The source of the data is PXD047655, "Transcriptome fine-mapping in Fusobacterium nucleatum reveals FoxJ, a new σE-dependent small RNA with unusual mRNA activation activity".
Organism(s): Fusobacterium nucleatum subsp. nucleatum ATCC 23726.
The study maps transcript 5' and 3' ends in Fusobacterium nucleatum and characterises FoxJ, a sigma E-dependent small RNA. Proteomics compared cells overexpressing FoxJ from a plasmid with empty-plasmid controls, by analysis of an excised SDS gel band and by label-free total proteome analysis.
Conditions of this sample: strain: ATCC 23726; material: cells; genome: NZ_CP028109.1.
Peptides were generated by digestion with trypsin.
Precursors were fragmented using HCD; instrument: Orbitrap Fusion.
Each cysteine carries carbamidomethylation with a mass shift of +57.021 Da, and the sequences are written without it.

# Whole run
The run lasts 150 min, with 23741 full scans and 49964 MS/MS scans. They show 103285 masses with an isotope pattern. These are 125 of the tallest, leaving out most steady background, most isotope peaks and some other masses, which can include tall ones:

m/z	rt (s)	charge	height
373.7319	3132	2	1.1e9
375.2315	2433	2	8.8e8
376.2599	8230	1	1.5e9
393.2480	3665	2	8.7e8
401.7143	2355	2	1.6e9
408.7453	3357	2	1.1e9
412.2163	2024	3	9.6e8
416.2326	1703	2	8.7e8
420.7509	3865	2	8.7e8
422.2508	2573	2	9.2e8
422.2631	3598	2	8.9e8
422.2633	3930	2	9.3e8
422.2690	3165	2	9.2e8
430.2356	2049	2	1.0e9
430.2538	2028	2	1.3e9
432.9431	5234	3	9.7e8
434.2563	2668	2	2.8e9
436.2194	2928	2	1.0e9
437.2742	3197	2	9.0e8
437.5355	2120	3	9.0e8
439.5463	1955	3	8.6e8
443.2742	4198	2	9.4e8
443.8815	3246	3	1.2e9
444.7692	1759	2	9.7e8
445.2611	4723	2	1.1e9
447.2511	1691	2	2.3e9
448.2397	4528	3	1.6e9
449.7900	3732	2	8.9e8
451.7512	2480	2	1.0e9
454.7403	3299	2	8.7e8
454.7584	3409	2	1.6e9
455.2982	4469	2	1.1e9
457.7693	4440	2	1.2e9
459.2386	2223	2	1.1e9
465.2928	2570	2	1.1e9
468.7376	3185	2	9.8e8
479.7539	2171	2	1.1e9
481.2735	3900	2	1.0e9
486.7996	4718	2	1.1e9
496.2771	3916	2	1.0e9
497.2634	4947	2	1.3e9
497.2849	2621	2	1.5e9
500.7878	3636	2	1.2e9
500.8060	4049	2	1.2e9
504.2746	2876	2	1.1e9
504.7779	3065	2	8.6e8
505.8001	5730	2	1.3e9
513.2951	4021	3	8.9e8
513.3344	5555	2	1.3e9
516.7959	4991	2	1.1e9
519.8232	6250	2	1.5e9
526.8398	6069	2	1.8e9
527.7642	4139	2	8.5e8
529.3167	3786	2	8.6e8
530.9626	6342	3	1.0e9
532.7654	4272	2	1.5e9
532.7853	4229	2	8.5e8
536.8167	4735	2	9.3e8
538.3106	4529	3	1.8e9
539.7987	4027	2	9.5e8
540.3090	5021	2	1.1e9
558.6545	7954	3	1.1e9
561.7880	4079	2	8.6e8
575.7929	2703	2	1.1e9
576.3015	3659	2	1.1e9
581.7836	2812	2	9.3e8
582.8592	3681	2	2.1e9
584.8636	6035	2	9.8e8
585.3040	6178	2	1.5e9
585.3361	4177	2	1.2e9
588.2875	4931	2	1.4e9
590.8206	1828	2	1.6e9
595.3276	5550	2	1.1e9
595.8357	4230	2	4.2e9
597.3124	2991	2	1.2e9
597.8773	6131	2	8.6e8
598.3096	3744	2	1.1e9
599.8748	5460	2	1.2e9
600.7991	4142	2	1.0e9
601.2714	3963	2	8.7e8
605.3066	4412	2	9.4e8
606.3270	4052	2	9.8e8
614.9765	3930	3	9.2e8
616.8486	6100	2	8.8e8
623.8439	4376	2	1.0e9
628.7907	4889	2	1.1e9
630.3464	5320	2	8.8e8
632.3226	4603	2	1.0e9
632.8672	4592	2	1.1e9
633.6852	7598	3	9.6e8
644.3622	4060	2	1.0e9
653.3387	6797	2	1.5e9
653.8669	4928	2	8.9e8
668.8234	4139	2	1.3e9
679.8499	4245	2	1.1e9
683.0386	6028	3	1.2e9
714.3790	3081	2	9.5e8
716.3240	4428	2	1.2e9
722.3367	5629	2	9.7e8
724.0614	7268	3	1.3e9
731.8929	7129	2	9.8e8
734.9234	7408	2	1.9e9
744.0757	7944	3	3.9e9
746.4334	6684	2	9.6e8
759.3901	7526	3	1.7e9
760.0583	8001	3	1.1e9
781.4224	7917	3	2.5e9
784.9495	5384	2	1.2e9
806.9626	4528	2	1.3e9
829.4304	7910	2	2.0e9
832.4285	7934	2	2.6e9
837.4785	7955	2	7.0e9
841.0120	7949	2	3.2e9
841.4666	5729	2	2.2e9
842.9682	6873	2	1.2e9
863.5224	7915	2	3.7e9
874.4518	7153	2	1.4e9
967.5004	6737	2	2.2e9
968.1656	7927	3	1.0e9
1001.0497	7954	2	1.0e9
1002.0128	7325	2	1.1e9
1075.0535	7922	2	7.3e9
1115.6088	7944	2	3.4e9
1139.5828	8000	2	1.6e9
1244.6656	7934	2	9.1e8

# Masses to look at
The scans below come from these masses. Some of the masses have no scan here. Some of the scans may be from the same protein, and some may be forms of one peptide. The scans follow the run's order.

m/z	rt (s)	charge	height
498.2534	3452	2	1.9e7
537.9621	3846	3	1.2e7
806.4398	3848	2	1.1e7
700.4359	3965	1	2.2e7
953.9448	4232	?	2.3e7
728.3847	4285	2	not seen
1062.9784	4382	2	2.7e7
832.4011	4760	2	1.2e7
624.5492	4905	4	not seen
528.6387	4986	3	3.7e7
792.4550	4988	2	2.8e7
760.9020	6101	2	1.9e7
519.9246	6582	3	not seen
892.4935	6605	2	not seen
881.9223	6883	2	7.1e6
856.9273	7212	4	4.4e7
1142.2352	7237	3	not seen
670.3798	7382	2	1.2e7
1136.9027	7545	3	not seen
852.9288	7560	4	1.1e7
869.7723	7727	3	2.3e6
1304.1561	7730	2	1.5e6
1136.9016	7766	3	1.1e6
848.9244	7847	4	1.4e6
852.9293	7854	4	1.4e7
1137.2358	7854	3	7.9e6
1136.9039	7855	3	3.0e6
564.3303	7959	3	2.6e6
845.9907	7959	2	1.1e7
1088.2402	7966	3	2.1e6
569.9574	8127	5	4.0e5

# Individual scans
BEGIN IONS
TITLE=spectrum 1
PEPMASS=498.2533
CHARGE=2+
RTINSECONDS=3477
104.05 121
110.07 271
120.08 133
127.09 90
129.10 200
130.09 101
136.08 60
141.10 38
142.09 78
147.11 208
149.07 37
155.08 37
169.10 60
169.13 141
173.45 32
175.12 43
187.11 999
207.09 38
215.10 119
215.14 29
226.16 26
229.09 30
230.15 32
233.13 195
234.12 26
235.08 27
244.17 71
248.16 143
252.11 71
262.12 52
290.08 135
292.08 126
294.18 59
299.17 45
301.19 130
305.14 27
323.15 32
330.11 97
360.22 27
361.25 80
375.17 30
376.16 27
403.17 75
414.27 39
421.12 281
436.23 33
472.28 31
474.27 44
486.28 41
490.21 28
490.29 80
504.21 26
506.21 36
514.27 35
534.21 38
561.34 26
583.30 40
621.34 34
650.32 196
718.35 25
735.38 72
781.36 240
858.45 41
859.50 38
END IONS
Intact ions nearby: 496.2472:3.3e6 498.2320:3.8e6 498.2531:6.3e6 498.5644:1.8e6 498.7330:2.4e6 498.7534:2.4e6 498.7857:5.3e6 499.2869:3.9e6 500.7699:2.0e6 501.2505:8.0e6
Peak assignments: {"104.05": "immonium M", "120.08": "immonium F", "129.10": "y1-H2O", "130.09": "y1-NH3", "147.11": "y1", "233.13": "a2", "360.22": "y3", "375.17": "b3", "474.27": "y4", "621.34": "y5", "718.35": "y6-NH3", "735.38": "y6"}
Interpretation: M(+15.99)INFNNVK
Conf.: high
Probable second peptide in the scan: HNALFIGPK/2 at m/z 498.79, with y2 244.17, b2 252.11, y3 301.19, b3 323.15, y4 414.27, b4 436.23, y5 561.34, b5 583.30, y8 859.50

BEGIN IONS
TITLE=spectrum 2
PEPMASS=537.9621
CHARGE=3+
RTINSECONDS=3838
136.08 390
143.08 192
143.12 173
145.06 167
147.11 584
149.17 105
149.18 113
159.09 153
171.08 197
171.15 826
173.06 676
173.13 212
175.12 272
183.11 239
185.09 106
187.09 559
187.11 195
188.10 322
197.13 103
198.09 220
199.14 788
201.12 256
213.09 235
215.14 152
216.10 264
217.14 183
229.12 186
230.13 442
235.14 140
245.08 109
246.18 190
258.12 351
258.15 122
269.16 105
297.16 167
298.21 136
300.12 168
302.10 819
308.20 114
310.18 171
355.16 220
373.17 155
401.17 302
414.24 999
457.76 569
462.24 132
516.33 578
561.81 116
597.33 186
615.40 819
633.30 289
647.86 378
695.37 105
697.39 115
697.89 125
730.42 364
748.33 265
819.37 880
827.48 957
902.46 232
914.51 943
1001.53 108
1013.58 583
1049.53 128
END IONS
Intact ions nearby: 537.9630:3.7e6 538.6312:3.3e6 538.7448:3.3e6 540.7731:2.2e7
Peak assignments: {"145.06": "a2", "173.06": "b2", "175.12": "y1", "298.21": "internal-VVV", "300.12": "internal-SPD", "302.10": "b3", "308.20": "y6++", "373.17": "a4", "401.17": "b4", "414.24": "y8++", "457.76": "y9++", "516.33": "y5", "615.40": "y6", "730.42": "y7", "827.48": "y8", "914.51": "y9", "1013.58": "y10"}
Interpretation: GDEVVVVSPDVGGVKR
Conf.: high

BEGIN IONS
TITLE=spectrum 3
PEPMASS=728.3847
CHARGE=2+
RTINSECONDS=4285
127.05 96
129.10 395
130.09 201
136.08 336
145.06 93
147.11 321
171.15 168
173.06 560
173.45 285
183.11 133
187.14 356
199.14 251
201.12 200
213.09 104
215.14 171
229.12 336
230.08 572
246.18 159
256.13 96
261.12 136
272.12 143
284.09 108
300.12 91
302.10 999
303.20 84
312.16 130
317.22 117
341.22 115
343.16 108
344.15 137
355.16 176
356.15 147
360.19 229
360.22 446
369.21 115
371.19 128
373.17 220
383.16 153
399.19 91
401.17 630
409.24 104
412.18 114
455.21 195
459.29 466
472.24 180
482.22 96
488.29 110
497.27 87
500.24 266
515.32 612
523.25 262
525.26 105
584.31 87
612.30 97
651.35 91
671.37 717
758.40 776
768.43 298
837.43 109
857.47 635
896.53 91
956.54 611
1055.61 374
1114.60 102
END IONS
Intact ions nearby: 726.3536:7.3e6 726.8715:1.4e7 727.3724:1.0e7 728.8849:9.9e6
Relative to scan 2, the neutral mass is about 156.11 Da lighter. The peaks in common include that scan's b2, b3 and b4. Shifted by that mass: that scan's y5 to 360.22 (y4 here), y6 to 459.29 (y5 here), y8 to 671.37 (y7 here), y9 to 758.40 (y8 here), y10 to 857.47 (y9 here).
Peak assignments: {"129.10": "y1-H2O", "130.09": "y1-NH3", "145.06": "a2", "147.11": "y1", "171.15": "internal-VV-CO", "173.06": "b2", "199.14": "internal-VV", "201.12": "internal-EV-CO", "213.09": "internal-PD", "229.12": "internal-EV", "246.18": "y2", "272.12": "internal-DVG", "284.09": "b3-H2O", "300.12": "internal-SPD", "302.10": "b3", "303.20": "y3", "312.16": "internal-PDV", "344.15": "internal-DEV", "360.22": "y4", "371.19": "y8-NH3++", "373.17": "a4", "383.16": "b4-H2O", "399.19": "internal-VSPD", "401.17": "b4", "459.29": "y5", "472.24": "a5", "482.22": "b5-H2O", "500.24": "b5", "525.26": "internal-PDVGGV", "671.37": "y7", "758.40": "y8", "857.47": "y9", "956.54": "y10", "1055.61": "y11"}
Interpretation: GDEVVVVSPDVGGVK
Conf.: fairly high

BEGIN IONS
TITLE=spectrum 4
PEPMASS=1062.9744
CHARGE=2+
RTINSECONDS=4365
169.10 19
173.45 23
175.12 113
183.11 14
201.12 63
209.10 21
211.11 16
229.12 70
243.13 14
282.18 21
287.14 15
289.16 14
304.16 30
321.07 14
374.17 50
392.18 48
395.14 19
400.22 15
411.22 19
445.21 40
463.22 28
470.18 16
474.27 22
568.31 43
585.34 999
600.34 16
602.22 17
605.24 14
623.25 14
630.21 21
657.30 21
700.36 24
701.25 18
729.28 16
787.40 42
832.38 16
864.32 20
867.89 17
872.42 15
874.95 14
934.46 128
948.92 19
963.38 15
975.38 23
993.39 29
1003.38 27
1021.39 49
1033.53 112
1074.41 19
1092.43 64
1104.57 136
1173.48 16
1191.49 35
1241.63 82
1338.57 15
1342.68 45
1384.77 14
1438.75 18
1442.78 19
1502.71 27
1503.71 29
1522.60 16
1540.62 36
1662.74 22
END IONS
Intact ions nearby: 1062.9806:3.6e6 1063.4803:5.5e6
Peak assignments: {"169.10": "internal-PA", "175.12": "y1", "201.12": "a2", "209.10": "internal-HA", "211.11": "b2-H2O", "229.12": "b2", "243.13": "internal-IE", "282.18": "internal-PAI", "287.14": "y2-NH3", "304.16": "y2", "321.07": "internal-CC", "374.17": "b3-H2O", "392.18": "b3", "395.14": "internal-YAC", "400.22": "y3-NH3", "411.22": "internal-PAIE", "445.21": "b4-H2O", "463.22": "b4", "470.18": "internal-CTHA", "568.31": "y5-NH3", "585.34": "y5", "605.24": "b5-H2O", "623.25": "b5", "700.36": "y6", "787.40": "y7", "934.46": "y8", "948.92": "y16++", "993.39": "a8", "1003.38": "b8-H2O", "1021.39": "b8", "1033.53": "y9", "1074.41": "b9-H2O", "1092.43": "b9", "1104.57": "y10", "1173.48": "b10-H2O", "1191.49": "b10", "1241.63": "y11", "1338.57": "b11", "1342.68": "y12", "1502.71": "y13", "1503.71": "y13 isotope", "1522.60": "b13-H2O", "1540.62": "b13", "1662.74": "y14"}
Interpretation: EVYACCTHAVFSDPAIER
Conf.: high

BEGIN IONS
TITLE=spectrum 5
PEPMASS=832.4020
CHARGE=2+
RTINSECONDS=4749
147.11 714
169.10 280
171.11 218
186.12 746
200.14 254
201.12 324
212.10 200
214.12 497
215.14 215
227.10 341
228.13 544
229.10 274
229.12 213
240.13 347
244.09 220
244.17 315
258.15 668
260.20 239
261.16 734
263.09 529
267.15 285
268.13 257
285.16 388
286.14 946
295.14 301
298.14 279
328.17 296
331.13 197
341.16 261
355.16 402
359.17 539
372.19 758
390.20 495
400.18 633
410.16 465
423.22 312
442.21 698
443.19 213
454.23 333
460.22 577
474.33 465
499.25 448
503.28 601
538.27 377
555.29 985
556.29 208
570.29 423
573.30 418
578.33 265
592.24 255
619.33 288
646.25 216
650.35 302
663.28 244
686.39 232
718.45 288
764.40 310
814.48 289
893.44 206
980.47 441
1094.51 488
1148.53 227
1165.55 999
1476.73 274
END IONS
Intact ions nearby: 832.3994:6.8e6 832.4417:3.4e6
Peak assignments: {"147.11": "y1", "258.15": "a3", "261.16": "y2", "268.13": "b3-H2O", "285.16": "internal-GIN", "286.14": "b3", "331.13": "internal-NSE", "372.19": "y3-H2O", "390.20": "y3", "400.18": "b4", "499.25": "b5", "503.28": "y4", "570.29": "b6", "650.35": "y5", "764.40": "y6", "893.44": "y7", "980.47": "y8", "1094.51": "y9", "1148.53": "y10-NH3", "1165.55": "y10"}
Interpretation: DGINVANSENFIENK
Conf.: high

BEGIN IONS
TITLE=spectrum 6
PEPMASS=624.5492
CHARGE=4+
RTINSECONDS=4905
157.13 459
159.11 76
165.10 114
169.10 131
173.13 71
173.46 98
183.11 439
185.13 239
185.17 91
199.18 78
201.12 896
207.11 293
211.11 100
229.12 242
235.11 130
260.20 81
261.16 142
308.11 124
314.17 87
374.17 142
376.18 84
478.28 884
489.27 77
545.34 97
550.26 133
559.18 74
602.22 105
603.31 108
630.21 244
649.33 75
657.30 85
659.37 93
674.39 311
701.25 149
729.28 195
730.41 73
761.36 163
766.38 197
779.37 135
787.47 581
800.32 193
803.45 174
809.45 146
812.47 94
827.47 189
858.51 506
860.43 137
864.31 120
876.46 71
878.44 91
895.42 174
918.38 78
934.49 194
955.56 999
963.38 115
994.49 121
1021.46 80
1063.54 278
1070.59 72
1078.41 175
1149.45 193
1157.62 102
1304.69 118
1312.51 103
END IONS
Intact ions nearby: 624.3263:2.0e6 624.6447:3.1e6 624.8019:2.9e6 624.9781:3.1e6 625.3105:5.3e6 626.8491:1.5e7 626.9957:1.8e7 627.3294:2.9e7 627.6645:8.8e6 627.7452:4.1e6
Peak assignments: {"157.13": "internal-AI-CO", "169.10": "internal-PA", "185.13": "internal-AI", "201.12": "a2", "207.11": "internal-YA-CO", "211.11": "b2-H2O", "229.12": "b2", "235.11": "internal-YA", "314.17": "internal-AIE", "374.17": "b3-H2O", "478.28": "y8++", "545.34": "y4", "559.18": "internal-CCTH", "674.39": "y5", "787.47": "y6", "858.51": "y7", "955.56": "y8", "1070.59": "y9", "1157.62": "y10", "1304.69": "y11"}
Interpretation: EVYACCTHAVFSDPAIERLEK
Conf.: low
Other contenders: EVYACCSHAIFSDPAIERLEK, low
The evidence is split between these peptides.

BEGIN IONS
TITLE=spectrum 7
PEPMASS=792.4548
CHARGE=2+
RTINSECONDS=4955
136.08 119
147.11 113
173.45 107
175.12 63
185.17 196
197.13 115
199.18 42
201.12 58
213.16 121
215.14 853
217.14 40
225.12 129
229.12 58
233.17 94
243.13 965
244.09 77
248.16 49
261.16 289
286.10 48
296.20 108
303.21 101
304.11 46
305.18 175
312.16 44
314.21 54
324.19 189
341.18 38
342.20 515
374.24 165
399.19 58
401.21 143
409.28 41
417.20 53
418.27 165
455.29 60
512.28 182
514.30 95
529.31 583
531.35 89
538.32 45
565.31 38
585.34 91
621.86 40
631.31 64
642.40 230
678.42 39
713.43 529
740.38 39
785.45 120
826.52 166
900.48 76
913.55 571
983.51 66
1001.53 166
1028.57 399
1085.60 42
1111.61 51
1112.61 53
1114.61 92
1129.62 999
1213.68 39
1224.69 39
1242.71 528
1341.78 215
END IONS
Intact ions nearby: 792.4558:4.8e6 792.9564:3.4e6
Peak assignments: {"147.11": "y1", "185.17": "internal-IV-CO", "201.12": "internal-SI", "213.16": "internal-IV", "215.14": "a2", "225.12": "b2-H2O", "243.13": "b2", "286.10": "internal-TDS-H2O", "303.21": "y2", "304.11": "internal-TDS", "314.21": "a3", "324.19": "b3-H2O", "342.20": "b3", "417.20": "internal-ITDS", "455.29": "b4", "512.28": "y4-NH3", "529.31": "y4", "538.32": "b5-H2O", "565.31": "y10++", "621.86": "y11++", "642.40": "y5", "713.43": "y6", "740.38": "b7-H2O", "826.52": "y7", "913.55": "y8", "1028.57": "y9", "1111.61": "y10-H2O", "1112.61": "y10-NH3", "1129.62": "y10", "1224.69": "y11-H2O", "1242.71": "y11", "1341.78": "y12"}
Interpretation: EIVITDSIALPERK
Conf.: high

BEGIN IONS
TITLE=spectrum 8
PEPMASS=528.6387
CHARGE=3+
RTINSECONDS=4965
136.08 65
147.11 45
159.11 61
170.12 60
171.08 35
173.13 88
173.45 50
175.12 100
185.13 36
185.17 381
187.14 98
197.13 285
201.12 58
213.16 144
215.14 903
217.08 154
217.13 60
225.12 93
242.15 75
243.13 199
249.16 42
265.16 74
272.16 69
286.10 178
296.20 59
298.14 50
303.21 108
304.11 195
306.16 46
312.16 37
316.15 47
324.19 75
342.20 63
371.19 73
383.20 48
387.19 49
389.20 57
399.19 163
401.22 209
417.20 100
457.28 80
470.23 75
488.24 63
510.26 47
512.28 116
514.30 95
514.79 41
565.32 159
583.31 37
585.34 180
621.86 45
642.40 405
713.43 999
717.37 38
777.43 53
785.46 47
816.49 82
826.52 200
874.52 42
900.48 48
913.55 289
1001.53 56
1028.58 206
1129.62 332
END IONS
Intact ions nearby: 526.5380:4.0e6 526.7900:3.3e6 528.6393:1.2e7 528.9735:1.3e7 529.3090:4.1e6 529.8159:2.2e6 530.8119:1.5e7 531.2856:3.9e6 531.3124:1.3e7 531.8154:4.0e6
Same neutral mass as scan 7, in a different charge state and at about the same time. Recurring here: that scan's y5, y6, y7, y8, y9, y10, y10++ and y11++.
Peak assignments: {"147.11": "y1", "173.13": "internal-SI-CO", "185.13": "internal-IA", "185.17": "internal-IV-CO", "201.12": "internal-SI", "213.16": "internal-IV", "215.14": "a2", "217.08": "internal-TD", "225.12": "b2-H2O", "243.13": "b2", "265.16": "y4++", "272.16": "internal-SIA", "286.10": "internal-TDS-H2O", "298.14": "internal-DSI-H2O", "303.21": "y2", "304.11": "internal-TDS", "316.15": "internal-DSI", "324.19": "b3-H2O", "342.20": "b3", "383.20": "internal-PER", "387.19": "internal-DSIA", "417.20": "internal-ITDS", "457.28": "y8++", "512.28": "y4-NH3", "514.79": "y9++", "565.32": "y10++", "621.86": "y11++", "642.40": "y5", "713.43": "y6", "826.52": "y7", "913.55": "y8", "1028.58": "y9", "1129.62": "y10"}
Interpretation: EIVITDSIALPERK
Conf.: high

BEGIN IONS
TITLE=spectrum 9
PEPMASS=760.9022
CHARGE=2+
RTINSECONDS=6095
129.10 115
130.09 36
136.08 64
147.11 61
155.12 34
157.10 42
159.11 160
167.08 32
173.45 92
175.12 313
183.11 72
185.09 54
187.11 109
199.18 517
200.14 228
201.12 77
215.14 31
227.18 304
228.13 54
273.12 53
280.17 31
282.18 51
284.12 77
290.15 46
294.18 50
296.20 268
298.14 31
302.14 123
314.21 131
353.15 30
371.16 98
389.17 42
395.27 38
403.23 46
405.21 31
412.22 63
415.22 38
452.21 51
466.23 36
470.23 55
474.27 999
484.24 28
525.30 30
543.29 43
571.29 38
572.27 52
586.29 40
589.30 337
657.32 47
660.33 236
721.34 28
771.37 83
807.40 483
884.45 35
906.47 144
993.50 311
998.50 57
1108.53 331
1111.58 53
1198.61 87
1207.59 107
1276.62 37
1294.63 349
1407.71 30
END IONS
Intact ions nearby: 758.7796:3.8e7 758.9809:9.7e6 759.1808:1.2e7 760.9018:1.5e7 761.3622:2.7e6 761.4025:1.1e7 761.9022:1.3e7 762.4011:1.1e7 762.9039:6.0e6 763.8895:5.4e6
Peak assignments: {"159.11": "internal-SV-CO", "175.12": "y1", "183.11": "internal-LS-H2O", "187.11": "internal-SV", "199.18": "a2", "201.12": "internal-LS", "227.18": "b2", "273.12": "y2-NH3", "284.12": "internal-SVD-H2O", "290.15": "y2", "296.20": "b3-H2O", "302.14": "internal-SVD", "314.21": "b3", "389.17": "internal-SVDS", "395.27": "b4-H2O", "403.23": "y3", "405.21": "internal-SVFA", "415.22": "internal-LSVD", "474.27": "y4", "571.29": "y5-H2O", "572.27": "y5-NH3", "589.30": "y5", "660.33": "y6", "807.40": "y7", "906.47": "y8", "993.50": "y9", "1108.53": "y10", "1207.59": "y11", "1276.62": "y12-H2O", "1294.63": "y12", "1407.71": "y13"}
Interpretation: ILSVDSVFADAIDR
Conf.: high
Probable second peptide in the scan: NLPSLNINAYEFK/2 at m/z 761.90, with y1 147.11, b2 228.13, y2 294.18, b4 412.22, b5 525.30, y4 586.29, y5 657.32, y6 771.37, y7 884.45, y8 998.50, y9 1111.58, y10 1198.61

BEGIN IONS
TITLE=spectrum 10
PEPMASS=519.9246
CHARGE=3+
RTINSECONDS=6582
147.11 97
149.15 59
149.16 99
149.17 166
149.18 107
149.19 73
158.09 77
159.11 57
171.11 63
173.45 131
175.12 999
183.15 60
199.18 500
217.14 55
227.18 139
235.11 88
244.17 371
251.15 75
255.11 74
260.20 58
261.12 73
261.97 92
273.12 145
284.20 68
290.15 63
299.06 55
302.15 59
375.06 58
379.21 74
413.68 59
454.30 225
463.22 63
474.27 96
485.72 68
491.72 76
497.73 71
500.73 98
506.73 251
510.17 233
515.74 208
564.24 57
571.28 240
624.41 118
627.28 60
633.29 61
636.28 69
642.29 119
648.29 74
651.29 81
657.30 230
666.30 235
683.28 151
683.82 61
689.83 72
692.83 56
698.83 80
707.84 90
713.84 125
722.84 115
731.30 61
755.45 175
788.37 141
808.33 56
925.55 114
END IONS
Peak assignments: {"158.09": "y1-NH3", "175.12": "y1", "199.18": "a2", "227.18": "b2", "273.12": "y2-NH3", "290.15": "y2", "474.27": "y4", "564.24": "y10-H2O++", "571.28": "y5-NH3", "657.30": "y12-H2O++", "666.30": "y12++", "713.84": "y13-H2O++", "722.84": "y13++"}
Interpretation: ILSVDSVFANAIDR + a calcium ion in place of two protons (+37.947 Da) (site open)
Conf.: low

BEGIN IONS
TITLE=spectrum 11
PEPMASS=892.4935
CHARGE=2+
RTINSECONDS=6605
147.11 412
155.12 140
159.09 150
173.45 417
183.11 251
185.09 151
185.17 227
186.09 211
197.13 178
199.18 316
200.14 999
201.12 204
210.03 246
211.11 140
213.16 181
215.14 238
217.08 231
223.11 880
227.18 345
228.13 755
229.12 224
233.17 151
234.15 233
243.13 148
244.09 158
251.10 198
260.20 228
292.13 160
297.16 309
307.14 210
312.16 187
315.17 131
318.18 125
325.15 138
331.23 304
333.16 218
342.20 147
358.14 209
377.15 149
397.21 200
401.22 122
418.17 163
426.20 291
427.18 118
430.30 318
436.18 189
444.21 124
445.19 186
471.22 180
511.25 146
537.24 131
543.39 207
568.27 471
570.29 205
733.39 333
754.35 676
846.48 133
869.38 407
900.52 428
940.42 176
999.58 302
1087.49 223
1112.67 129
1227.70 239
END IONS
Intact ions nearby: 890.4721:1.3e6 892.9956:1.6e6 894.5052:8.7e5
Peak assignments: {"147.11": "y1", "200.14": "a2", "211.11": "b2-NH3", "228.13": "b2", "260.20": "y2", "297.16": "b3-H2O", "315.17": "b3", "331.23": "y3", "342.20": "internal-LDL", "358.14": "internal-NQD", "426.20": "b4-H2O", "427.18": "b4-NH3", "430.30": "y4", "444.21": "b4", "445.19": "internal-SELD", "471.22": "internal-NQDI", "543.39": "y5", "900.52": "y8", "999.58": "y9", "1112.67": "y10", "1227.70": "y11"}
Interpretation: NLSELDLVNQDIVALK
Conf.: high

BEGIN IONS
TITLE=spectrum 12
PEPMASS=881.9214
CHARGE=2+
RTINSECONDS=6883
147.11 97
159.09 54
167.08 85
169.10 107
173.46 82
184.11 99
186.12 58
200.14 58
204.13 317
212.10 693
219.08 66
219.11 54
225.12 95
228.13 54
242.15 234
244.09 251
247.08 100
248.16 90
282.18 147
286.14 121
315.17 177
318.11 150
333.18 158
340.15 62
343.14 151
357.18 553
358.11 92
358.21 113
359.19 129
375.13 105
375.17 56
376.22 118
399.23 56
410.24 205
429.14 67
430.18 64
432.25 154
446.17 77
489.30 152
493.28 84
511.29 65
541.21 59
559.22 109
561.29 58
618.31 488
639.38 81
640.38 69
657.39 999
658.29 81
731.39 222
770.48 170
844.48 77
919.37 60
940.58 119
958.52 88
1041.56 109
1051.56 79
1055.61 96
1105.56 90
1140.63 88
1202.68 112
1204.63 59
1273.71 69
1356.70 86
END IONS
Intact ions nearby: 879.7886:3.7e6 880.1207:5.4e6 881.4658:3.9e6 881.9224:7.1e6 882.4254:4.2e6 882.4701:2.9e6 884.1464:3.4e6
Peak assignments: {"147.11": "y1", "184.11": "a2", "186.12": "y2-H2O", "204.13": "y2", "212.10": "b2", "286.14": "internal-GEV", "315.17": "y3-H2O", "333.18": "y3", "343.14": "b3", "375.17": "internal-M(+15.99)NL", "399.23": "internal-IGEV", "430.18": "b4", "432.25": "y4", "541.21": "b5-H2O", "559.22": "b5", "561.29": "y5", "618.31": "y6", "658.29": "b6", "731.39": "y7", "844.48": "y8", "919.37": "b8", "958.52": "y9", "1041.56": "y10-CH4SO", "1105.56": "y10", "1140.63": "y11-CH4SO", "1204.63": "y11", "1356.70": "y13-CH4SO"}
Interpretation: PNMSEVM(+15.99)NLIGEVEGK
Conf.: high

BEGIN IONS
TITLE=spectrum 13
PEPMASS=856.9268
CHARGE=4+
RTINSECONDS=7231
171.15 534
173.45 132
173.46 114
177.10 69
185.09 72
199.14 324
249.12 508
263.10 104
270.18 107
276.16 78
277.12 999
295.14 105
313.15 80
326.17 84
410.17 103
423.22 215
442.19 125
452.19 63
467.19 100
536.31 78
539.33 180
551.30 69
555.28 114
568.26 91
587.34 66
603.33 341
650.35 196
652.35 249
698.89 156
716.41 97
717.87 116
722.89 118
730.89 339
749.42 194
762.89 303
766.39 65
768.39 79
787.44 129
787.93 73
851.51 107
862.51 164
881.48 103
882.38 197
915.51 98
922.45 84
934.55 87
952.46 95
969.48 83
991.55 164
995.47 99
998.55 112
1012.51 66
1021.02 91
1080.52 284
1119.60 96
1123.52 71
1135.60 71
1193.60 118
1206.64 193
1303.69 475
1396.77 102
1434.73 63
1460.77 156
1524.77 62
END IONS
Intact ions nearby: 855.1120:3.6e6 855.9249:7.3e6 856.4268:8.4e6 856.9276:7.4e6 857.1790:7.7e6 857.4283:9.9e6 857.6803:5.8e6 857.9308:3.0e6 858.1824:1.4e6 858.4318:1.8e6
Peak assignments: {"171.15": "a2", "199.14": "b2", "270.18": "b3", "326.17": "internal-DIP", "410.17": "internal-FFD", "452.19": "internal-HADQ", "467.19": "internal-GFFD", "539.33": "y5-CH4SO", "603.33": "y5", "716.41": "y6", "730.89": "y13-CH4SO++", "762.89": "y13++", "766.39": "b7", "851.51": "y8-CH4SO", "915.51": "y8", "952.46": "b9", "998.55": "y9-CH4SO", "1080.52": "b10", "1135.60": "y10-CH4SO", "1193.60": "b11", "1460.77": "y13-CH4SO", "1524.77": "y13"}
Interpretation: VVAMDLHADQIQGFFDIPLDHM(+15.99)QALPLM(+15.99)AR
Conf.: fairly high
Probable second peptide in the scan: FEMPSQELVNIFEK/2 at m/z 855.93, with y2 276.16, b2 277.12, y3 423.22, y4 536.31, y5 650.35, y6 749.42, y7 862.51, y8 991.55, y9 1119.60, y10 1206.64, y11 1303.69, y12 1434.73

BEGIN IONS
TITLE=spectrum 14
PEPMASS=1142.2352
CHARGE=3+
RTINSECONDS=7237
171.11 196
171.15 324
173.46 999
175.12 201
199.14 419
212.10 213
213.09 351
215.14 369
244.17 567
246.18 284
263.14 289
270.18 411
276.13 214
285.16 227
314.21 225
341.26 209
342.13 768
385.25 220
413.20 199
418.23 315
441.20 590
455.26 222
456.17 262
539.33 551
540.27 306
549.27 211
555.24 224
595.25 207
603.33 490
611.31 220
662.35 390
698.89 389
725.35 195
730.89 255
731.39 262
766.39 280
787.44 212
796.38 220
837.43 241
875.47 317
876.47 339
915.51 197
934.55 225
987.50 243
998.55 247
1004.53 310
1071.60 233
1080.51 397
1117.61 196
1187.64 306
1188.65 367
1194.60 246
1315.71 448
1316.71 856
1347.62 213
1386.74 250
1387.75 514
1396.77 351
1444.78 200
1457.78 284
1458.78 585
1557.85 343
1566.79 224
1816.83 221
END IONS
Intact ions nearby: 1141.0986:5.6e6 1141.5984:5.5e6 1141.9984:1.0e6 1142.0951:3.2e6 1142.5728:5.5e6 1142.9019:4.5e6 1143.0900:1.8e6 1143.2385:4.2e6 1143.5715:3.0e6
The same neutral mass as scan 13, in a different charge state and at about the same time. Shared peaks include that scan's b2, b3, b7, b10, y5 and y8.
Peak assignments: {"171.15": "a2", "175.12": "y1", "199.14": "b2", "270.18": "b3", "539.33": "y5-CH4SO", "603.33": "y5", "766.39": "b7", "787.44": "y7", "837.43": "b8", "915.51": "y8", "998.55": "y9-CH4SO", "1080.51": "b10"}
Interpretation: VVAMDLHADQIQGFFDIPLDHM(+15.99)QALPLM(+15.99)AR
Conf.: fairly high

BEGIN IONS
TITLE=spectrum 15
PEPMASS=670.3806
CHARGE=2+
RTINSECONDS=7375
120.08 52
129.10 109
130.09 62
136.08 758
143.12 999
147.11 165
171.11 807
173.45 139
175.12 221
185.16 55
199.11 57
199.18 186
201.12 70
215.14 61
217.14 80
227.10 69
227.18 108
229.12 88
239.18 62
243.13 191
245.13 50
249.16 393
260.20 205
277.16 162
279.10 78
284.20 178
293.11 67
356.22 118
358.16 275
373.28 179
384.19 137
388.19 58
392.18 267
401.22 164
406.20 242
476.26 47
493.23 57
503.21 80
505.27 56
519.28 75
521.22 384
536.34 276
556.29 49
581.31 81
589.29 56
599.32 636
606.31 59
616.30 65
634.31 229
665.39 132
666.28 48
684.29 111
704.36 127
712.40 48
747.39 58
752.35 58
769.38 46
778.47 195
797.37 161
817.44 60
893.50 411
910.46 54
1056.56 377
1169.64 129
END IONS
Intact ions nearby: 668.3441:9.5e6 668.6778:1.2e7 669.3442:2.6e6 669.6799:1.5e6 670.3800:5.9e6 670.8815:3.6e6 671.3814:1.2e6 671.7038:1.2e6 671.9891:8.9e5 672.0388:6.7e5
Peak assignments: {"129.10": "y1-H2O", "130.09": "y1-NH3", "136.08": "immonium Y", "143.12": "a2", "147.11": "y1", "171.11": "b2", "199.18": "internal-LL-CO", "201.12": "internal-DL-CO", "215.14": "internal-LE-CO", "227.18": "internal-LL", "229.12": "internal-DL", "243.13": "internal-LE", "249.16": "internal-LY-CO", "260.20": "y2", "277.16": "internal-LY", "279.10": "internal-YD", "284.20": "b3", "293.11": "internal-EY", "358.16": "internal-DLE", "373.28": "y3", "388.19": "internal-LEY-H2O", "392.18": "internal-LYD", "406.20": "internal-LEY", "505.27": "internal-LYDL", "519.28": "internal-LEYL", "521.22": "internal-YDLE", "536.34": "y4", "665.39": "y5", "778.47": "y6", "893.50": "y7", "1056.56": "y8", "1169.64": "y9"}
Interpretation: AVLYDLEYLLK
Conf.: high

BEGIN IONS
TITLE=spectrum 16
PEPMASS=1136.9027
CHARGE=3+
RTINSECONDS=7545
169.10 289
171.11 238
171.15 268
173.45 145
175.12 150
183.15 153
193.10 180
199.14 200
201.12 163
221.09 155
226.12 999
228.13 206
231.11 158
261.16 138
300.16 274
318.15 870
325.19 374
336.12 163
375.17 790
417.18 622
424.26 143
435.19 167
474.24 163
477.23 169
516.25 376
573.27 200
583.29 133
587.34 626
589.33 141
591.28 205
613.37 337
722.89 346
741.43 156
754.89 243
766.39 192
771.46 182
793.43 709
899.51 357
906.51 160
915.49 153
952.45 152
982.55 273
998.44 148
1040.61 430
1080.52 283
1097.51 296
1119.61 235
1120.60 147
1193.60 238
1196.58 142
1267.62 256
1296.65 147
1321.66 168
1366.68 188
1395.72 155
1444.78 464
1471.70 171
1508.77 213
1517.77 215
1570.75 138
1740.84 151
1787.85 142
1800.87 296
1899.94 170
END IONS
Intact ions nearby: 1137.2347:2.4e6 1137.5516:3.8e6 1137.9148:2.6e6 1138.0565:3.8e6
Relative to scan 13, this peptide measures about 15.99 Da lighter. Shared peaks include scan 13's b2, b7, b9, b10 and b11. Moved by the same mass, divided by the ion's charge: that scan's y5 to 587.34, y8 to 899.51, y13 to 1508.77, y13++ to 754.89.
Peak assignments: {"171.15": "a2", "175.12": "y1", "199.14": "b2", "417.18": "internal-VAMD", "516.25": "b5", "587.34": "y5", "722.89": "y13-CH4SO++", "754.89": "y13++", "766.39": "b7", "771.46": "y7", "899.51": "y8", "952.45": "b9", "982.55": "y9-CH4SO", "1080.52": "b10", "1119.61": "y10-CH4SO", "1193.60": "b11", "1321.66": "b12", "1444.78": "y13-CH4SO", "1508.77": "y13", "1787.85": "b16"}
Interpretation: VVAMDLHADQIQGFFDIPLDHM(+15.99)QALPLMAR
Conf.: fairly high

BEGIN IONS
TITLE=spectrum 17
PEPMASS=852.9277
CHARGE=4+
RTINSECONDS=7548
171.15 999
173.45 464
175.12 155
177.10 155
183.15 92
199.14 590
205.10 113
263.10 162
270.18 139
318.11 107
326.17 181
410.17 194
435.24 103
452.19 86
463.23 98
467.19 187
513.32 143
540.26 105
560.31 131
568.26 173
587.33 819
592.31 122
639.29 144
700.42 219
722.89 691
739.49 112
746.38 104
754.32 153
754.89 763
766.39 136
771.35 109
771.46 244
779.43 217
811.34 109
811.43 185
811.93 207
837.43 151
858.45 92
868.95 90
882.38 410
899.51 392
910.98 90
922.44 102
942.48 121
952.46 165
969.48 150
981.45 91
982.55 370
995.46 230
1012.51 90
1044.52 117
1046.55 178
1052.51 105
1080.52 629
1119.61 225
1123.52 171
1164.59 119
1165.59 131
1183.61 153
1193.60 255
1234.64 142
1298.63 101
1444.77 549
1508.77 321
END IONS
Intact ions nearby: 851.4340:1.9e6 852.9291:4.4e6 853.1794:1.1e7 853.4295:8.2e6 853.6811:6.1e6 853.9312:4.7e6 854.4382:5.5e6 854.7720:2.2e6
Same neutral mass as scan 16, at another charge and at about the same time. The peaks in common include scan 16's b10, b11, y1, y5, y7, y8, y13 and y13++.
Peak assignments: {"171.15": "a2", "175.12": "y1", "177.10": "internal-GF-CO", "199.14": "b2", "205.10": "internal-GF", "263.10": "internal-FD", "270.18": "b3", "318.11": "internal-AMD", "326.17": "internal-DIP", "410.17": "internal-FFD", "452.19": "internal-HADQ", "463.23": "internal-PLDH", "467.19": "internal-GFFD", "560.31": "y10-CH4SO++", "587.33": "y5", "592.31": "y10++", "700.42": "y6", "722.89": "y13-CH4SO++", "746.38": "y13-NH3++", "754.89": "y13++", "766.39": "b7", "771.46": "y7", "779.43": "y14-CH4SO++", "811.43": "y14++", "811.93": "y14++ isotope", "837.43": "b8", "868.95": "y15++", "899.51": "y8", "942.48": "y16++", "952.46": "b9", "982.55": "y9-CH4SO", "1044.52": "y18++", "1046.55": "y9", "1080.52": "b10", "1119.61": "y10-CH4SO", "1183.61": "y10", "1193.60": "b11", "1234.64": "y11-CH4SO", "1298.63": "y11", "1444.77": "y13-CH4SO", "1508.77": "y13"}
Interpretation: VVAMDLHADQIQGFFDIPLDHM(+15.99)QALPLMAR
Conf.: high

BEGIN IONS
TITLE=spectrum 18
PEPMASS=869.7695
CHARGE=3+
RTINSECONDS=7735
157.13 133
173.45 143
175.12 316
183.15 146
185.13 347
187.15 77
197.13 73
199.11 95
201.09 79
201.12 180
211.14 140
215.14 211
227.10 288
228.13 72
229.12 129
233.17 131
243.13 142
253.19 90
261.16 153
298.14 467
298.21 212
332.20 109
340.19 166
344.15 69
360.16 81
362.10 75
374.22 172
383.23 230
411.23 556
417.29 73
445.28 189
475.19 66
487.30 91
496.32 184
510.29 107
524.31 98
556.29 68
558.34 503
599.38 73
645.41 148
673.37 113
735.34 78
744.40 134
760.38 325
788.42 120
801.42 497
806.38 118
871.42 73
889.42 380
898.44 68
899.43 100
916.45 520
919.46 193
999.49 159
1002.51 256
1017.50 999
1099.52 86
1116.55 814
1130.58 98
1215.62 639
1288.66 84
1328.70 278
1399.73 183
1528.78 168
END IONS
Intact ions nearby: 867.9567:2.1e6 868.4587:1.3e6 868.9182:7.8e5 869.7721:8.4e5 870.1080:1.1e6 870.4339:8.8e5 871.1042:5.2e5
Peak assignments: {"157.13": "a2", "175.12": "y1", "185.13": "b2", "298.21": "b3", "332.20": "internal-AIF", "344.15": "internal-IDD", "360.16": "internal-DMI", "362.10": "internal-DDM", "374.22": "y3", "417.29": "a4", "445.28": "b4", "475.19": "internal-IDDM", "487.30": "y4", "558.34": "y5", "673.37": "y6", "744.40": "y7", "788.42": "b7", "801.42": "y8", "898.44": "y9-H2O", "899.43": "y9-NH3", "916.45": "y9", "919.46": "b8", "999.49": "y10-H2O", "1017.50": "y10", "1130.58": "y11", "1288.66": "y13"}
Interpretation: IAIFIDDMIDTAGTITN(+0.98)GADAIAQR
Conf.: high

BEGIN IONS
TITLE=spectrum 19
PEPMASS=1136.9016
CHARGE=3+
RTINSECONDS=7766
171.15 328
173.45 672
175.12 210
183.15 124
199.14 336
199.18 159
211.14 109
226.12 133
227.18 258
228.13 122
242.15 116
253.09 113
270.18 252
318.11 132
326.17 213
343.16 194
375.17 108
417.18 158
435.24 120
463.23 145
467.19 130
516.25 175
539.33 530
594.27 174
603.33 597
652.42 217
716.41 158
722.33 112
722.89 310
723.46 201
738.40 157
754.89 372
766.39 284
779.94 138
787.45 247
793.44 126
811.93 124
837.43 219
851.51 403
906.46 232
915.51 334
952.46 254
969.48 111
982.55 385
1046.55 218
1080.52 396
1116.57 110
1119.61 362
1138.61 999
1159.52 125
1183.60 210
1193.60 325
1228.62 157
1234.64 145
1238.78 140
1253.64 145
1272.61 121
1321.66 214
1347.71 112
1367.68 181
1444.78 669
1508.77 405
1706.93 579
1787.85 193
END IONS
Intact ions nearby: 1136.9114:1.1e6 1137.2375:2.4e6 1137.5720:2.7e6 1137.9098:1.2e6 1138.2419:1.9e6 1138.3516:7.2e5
Same neutral mass as scan 17, at another charge, but 4 min later. A modification may sit on another residue here, which would move the fragments between the two sites. Recurring here: that scan's b9, b10, b11, y1, y9, y10, y13 and y13++.
Peak assignments: {"171.15": "a2", "175.12": "y1", "199.14": "b2", "270.18": "b3", "318.11": "internal-AMD", "326.17": "internal-DIP", "417.18": "internal-VAMD", "463.23": "internal-PLDH", "467.19": "internal-GFFD", "516.25": "b5", "539.33": "y5-CH4SO", "594.27": "internal-PLDHM", "603.33": "y5", "652.42": "y6-CH4SO", "716.41": "y6", "722.33": "internal-PLDHMQ", "722.89": "y13-CH4SO++", "723.46": "y7-CH4SO", "738.40": "a7", "754.89": "y13++", "766.39": "b7", "787.45": "y7", "837.43": "b8", "851.51": "y8-CH4SO", "915.51": "y8", "952.46": "b9", "982.55": "y9-CH4SO", "1046.55": "y9", "1080.52": "b10", "1119.61": "y10-CH4SO", "1183.60": "y10", "1193.60": "b11", "1234.64": "y11-CH4SO", "1321.66": "b12", "1444.78": "y13-CH4SO", "1508.77": "y13", "1787.85": "b16"}
Interpretation: VVAMDLHADQIQGFFDIPLDHMQALPLM(+15.99)AR
Conf.: high

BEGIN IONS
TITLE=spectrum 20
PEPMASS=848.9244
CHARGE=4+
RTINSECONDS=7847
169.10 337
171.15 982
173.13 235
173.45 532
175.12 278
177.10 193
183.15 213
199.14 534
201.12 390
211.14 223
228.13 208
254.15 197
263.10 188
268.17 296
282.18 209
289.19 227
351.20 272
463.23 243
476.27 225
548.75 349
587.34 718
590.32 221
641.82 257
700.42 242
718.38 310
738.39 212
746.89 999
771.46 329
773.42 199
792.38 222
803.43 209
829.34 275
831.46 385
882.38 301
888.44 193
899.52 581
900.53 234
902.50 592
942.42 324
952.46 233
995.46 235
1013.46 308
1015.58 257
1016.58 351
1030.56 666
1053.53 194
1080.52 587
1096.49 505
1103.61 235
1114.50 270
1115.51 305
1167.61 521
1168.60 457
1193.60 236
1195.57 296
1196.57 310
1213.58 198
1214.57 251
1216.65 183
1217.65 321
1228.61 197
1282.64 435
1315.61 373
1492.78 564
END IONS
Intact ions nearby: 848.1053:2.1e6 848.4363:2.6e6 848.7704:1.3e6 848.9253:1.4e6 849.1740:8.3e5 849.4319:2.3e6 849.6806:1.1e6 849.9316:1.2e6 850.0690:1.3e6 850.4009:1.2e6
Relative to scan 17, this peptide measures about 16.01 Da lighter. Shared peaks include scan 17's b9, b10, b11, y1, y5, y6, y7 and y8. Shifted by that mass, divided by the ion's charge: scan 17's y9 to 1030.56, y10 to 1167.61, y11 to 1282.64, y13 to 1492.78, y13++ to 746.89.
Peak assignments: {"171.15": "a2", "175.12": "y1", "199.14": "b2", "282.18": "internal-ALP", "463.23": "internal-PLDH", "587.34": "y5", "641.82": "y11++", "700.42": "y6", "746.89": "y13++", "771.46": "y7", "803.43": "y14++", "899.52": "y8", "952.46": "b9", "1030.56": "y9", "1080.52": "b10", "1167.61": "y10", "1193.60": "b11", "1282.64": "y11", "1492.78": "y13"}
Interpretation: VVAMDLHADQIQGFFDIPLDHMQALPLMAR
Conf.: fairly high

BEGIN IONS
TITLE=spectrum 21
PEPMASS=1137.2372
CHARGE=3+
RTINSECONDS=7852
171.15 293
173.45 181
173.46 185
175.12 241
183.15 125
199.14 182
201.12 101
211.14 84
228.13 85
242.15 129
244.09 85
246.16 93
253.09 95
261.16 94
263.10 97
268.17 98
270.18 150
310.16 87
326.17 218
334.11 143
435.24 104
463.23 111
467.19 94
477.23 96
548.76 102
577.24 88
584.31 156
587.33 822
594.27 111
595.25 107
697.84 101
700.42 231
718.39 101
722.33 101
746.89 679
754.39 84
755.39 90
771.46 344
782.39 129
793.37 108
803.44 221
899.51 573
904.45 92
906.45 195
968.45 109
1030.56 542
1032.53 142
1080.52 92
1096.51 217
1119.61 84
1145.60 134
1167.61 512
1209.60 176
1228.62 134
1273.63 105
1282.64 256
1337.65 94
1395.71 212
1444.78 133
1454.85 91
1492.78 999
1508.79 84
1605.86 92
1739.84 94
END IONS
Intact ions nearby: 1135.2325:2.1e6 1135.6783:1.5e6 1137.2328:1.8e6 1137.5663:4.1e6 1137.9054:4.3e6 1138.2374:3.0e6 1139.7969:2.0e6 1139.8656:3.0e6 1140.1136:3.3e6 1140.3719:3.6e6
Peak assignments: {"171.15": "a2", "175.12": "y1", "183.15": "internal-IP-CO", "199.14": "b2", "211.14": "internal-IP", "242.15": "internal-QI", "244.09": "internal-DQ", "246.16": "y2", "253.09": "internal-DH", "263.10": "internal-FD", "270.18": "b3", "326.17": "internal-DIP", "334.11": "internal-AM(+15.99)D", "463.23": "internal-PLDH", "467.19": "internal-GFFD", "548.76": "b10++", "584.31": "y10++", "587.33": "y5", "594.27": "internal-PLDHM", "697.84": "b13++", "700.42": "y6", "718.39": "b7-CH4SO", "722.33": "internal-PLDHMQ", "746.89": "y13++", "754.39": "a7", "755.39": "a7 isotope", "771.46": "y7", "782.39": "b7", "803.44": "y14++", "899.51": "y8", "904.45": "b9-CH4SO", "968.45": "b9", "1030.56": "y9", "1096.51": "b10", "1145.60": "b11-CH4SO", "1167.61": "y10", "1209.60": "b11", "1282.64": "y11", "1337.65": "b12", "1395.71": "y12", "1492.78": "y13", "1605.86": "y14", "1739.84": "b16-CH4SO"}
Interpretation: VVAM(+15.99)DLHADQIQGFFDIPLDHMQALPLMAR at M+1
Conf.: high

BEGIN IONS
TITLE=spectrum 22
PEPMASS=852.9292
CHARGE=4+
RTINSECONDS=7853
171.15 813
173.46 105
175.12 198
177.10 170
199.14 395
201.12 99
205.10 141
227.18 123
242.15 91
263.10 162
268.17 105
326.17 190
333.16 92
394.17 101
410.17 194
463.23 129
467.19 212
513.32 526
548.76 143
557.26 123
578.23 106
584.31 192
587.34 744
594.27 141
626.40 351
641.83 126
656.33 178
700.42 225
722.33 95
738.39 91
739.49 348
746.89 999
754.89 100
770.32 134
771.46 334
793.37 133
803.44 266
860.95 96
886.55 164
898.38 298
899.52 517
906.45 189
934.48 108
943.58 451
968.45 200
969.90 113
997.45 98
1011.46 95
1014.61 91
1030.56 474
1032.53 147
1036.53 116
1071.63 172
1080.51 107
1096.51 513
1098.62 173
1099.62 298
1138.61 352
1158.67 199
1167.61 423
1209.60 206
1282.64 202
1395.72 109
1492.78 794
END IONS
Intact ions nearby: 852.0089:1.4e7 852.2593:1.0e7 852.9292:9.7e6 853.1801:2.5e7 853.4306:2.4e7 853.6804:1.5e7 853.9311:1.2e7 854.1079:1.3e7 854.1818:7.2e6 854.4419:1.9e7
The same neutral mass as scan 16, in a different charge state, but 5 min later. A modification may sit on another residue here, which would move the fragments between the two sites. Recurring here: that scan's b2, y1, y5, y7 and y8.
Peak assignments: {"171.15": "a2", "175.12": "y1", "177.10": "internal-GF-CO", "199.14": "b2", "205.10": "internal-GF", "242.15": "internal-QI", "263.10": "internal-FD", "326.17": "internal-DIP", "333.16": "internal-QGF", "410.17": "internal-FFD", "463.23": "internal-PLDH", "467.19": "internal-GFFD", "548.76": "b10++", "584.31": "y10++", "587.34": "y5", "594.27": "internal-PLDHM", "641.83": "y11++", "700.42": "y6", "722.33": "internal-PLDHMQ", "738.39": "y13-NH3++", "746.89": "y13++", "771.46": "y7", "803.44": "y14++", "860.95": "y15++", "899.52": "y8", "934.48": "y16++", "968.45": "b9", "1030.56": "y9", "1036.53": "y18++", "1096.51": "b10", "1167.61": "y10", "1209.60": "b11", "1282.64": "y11", "1395.72": "y12", "1492.78": "y13"}
Interpretation: VVAM(+15.99)DLHADQIQGFFDIPLDHMQALPLMAR
Conf.: high

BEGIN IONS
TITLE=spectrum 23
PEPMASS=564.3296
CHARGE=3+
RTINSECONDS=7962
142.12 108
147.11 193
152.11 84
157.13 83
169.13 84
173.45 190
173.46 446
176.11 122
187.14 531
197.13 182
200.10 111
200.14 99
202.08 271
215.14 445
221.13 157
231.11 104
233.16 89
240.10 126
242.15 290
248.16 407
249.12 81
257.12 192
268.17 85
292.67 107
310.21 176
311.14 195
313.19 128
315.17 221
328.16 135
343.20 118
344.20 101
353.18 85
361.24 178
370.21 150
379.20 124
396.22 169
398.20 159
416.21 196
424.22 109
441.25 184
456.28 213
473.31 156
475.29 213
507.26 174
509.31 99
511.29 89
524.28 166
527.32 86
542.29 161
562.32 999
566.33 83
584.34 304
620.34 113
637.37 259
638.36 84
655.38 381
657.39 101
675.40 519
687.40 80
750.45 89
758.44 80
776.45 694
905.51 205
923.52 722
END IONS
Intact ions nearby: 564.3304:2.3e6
Peak assignments: {"147.11": "y1", "187.14": "a2", "197.13": "b2-H2O", "200.10": "internal-QA", "202.08": "internal-SN", "215.14": "b2", "221.13": "internal-FT-CO", "231.11": "internal-FT-H2O", "242.15": "internal-LQ", "248.16": "y2", "249.12": "internal-FT", "257.12": "internal-QQ", "310.21": "b3-H2O", "313.19": "internal-QAI", "315.17": "internal-ISN", "328.16": "internal-QQA", "343.20": "internal-TLQ", "361.24": "y3", "370.21": "internal-LQQ", "416.21": "internal-TISN", "441.25": "internal-LQQA", "456.28": "b4", "475.29": "y4", "562.32": "y5", "566.33": "b5-H2O", "584.34": "b5", "637.37": "b6-H2O", "655.38": "b6", "657.39": "y6-H2O", "675.40": "y6", "750.45": "b7-H2O", "758.44": "y7-H2O", "776.45": "y7", "905.51": "y8-H2O", "923.52": "y8"}
Interpretation: LTLQQAIFTISNLTK
Conf.: high

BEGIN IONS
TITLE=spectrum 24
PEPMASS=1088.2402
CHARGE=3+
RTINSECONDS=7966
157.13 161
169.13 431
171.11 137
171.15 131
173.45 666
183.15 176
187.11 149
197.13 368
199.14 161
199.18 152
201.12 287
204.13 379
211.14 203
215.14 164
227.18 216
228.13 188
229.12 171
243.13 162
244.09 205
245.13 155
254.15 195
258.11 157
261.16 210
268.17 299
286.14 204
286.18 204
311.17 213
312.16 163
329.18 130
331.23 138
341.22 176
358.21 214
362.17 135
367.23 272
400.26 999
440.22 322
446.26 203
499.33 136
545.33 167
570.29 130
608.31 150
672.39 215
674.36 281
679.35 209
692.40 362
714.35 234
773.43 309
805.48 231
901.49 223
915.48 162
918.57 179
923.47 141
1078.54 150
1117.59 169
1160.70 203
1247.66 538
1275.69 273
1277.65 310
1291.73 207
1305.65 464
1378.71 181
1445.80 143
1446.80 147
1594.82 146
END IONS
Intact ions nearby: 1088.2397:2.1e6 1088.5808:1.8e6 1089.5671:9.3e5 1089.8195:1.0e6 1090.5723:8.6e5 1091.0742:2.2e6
Peak assignments: {"286.14": "internal-VDA", "311.17": "internal-PVN", "331.23": "y3", "362.17": "internal-DVF", "440.22": "internal-EPVN", "446.26": "y4", "545.33": "y5", "674.36": "b6", "692.40": "y6", "773.43": "b7", "805.48": "y7", "901.49": "b8", "918.57": "y8", "1160.70": "y10", "1277.65": "b23-NH3++", "1291.73": "y11", "1305.65": "b12", "1594.82": "y28-NH3++"}
Interpretation: GRDVFVVQSTSEPVNENLMELLIFVDALK
Conf.: fairly high

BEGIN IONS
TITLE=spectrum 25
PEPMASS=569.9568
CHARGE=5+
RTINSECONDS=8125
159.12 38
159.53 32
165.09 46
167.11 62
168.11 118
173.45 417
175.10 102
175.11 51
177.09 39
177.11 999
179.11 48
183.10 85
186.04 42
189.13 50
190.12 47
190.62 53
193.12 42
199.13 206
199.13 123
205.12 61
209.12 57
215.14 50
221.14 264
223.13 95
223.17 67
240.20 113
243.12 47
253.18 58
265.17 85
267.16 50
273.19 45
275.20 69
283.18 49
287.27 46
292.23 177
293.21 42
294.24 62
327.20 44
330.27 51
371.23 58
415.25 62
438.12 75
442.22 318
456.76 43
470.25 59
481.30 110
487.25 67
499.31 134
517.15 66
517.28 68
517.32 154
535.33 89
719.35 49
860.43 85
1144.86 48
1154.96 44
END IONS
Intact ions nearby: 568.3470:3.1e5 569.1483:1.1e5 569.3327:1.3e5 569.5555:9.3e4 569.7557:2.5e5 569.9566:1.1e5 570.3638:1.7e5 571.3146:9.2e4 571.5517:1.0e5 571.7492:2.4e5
Peak assignments: no ion series assigned
Interpretation: no reliable match

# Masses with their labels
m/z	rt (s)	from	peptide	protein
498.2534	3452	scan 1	M(+15.99)INFNNVK	prs
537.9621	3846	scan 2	GDEVVVVSPDVGGVKR	prs
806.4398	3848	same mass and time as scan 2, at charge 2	GDEVVVVSPDVGGVKR	prs
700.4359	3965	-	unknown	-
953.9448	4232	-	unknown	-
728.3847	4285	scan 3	GDEVVVVSPDVGGVK	prs
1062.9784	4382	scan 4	EVYACCTHAVFSDPAIER	prs
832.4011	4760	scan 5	DGINVANSENFIENK	Uncharacterized protein (D5RAK8)
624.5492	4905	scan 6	EVYACCTHAVFSDPAIERLEK (only a guess)	prs, if the peptide is right
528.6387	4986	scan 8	EIVITDSIALPERK	prs
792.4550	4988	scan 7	EIVITDSIALPERK	prs
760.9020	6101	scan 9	ILSVDSVFADAIDR	prs (or a close relative)
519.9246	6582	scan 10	ILSVDSVFANAIDR and a calcium ion in place of two protons (+37.947 Da), position not fixed by the fragments (only a guess)	prs, if the peptide is right
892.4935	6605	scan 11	NLSELDLVNQDIVALK	Uncharacterized protein (D5RAK8)
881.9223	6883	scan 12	PNMSEVM(+15.99)NLIGEVEGK	prs
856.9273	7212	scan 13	VVAMDLHADQIQGFFDIPLDHM(+15.99)QALPLM(+15.99)AR	prs
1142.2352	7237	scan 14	VVAMDLHADQIQGFFDIPLDHM(+15.99)QALPLM(+15.99)AR	prs
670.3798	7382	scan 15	AVLYDLEYLLK	Uncharacterized protein (D5RAK8)
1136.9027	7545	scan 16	VVAMDLHADQIQGFFDIPLDHM(+15.99)QALPLMAR	prs
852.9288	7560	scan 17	VVAMDLHADQIQGFFDIPLDHM(+15.99)QALPLMAR	prs
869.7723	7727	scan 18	IAIFIDDMIDTAGTITN(+0.98)GADAIAQR	prs
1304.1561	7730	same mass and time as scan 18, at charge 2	IAIFIDDMIDTAGTITN(+0.98)GADAIAQR	prs
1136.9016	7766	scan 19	VVAMDLHADQIQGFFDIPLDHMQALPLM(+15.99)AR	prs
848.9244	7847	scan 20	VVAMDLHADQIQGFFDIPLDHMQALPLMAR	prs
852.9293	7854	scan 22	VVAM(+15.99)DLHADQIQGFFDIPLDHMQALPLMAR	prs
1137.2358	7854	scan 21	VVAM(+15.99)DLHADQIQGFFDIPLDHMQALPLMAR at M+1	prs
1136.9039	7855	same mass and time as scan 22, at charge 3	VVAM(+15.99)DLHADQIQGFFDIPLDHMQALPLMAR	prs
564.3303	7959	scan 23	LTLQQAIFTISNLTK	Uncharacterized protein (D5RAK8)
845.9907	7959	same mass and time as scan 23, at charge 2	LTLQQAIFTISNLTK	Uncharacterized protein (D5RAK8)
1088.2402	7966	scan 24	GRDVFVVQSTSEPVNENLMELLIFVDALK	prs
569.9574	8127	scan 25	unknown	-

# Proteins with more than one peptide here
- Scans 1, 2, 3, 4, 7, 8, 9, 12, 13, 14, 16, 17, 18, 19, 20, 21, 22 and 24: 10 peptides of Ribose-phosphate pyrophosphokinase (prs, Q8RHM2). These scans cover residues 1-8, 53-81, 127-156, 165-180, 202-242, 246-263, 271-284 and 291-304 of its 316 residues. 1 of the peptides could also come from a close relative. Scans 6 and 10 may belong here too.
- Scans 5, 11, 15 and 23: 4 peptides of Uncharacterized protein (HMPREF0397_0243, D5RAK8). These scans cover residues 3-17, 53-83 and 97-107 of its 166 residues.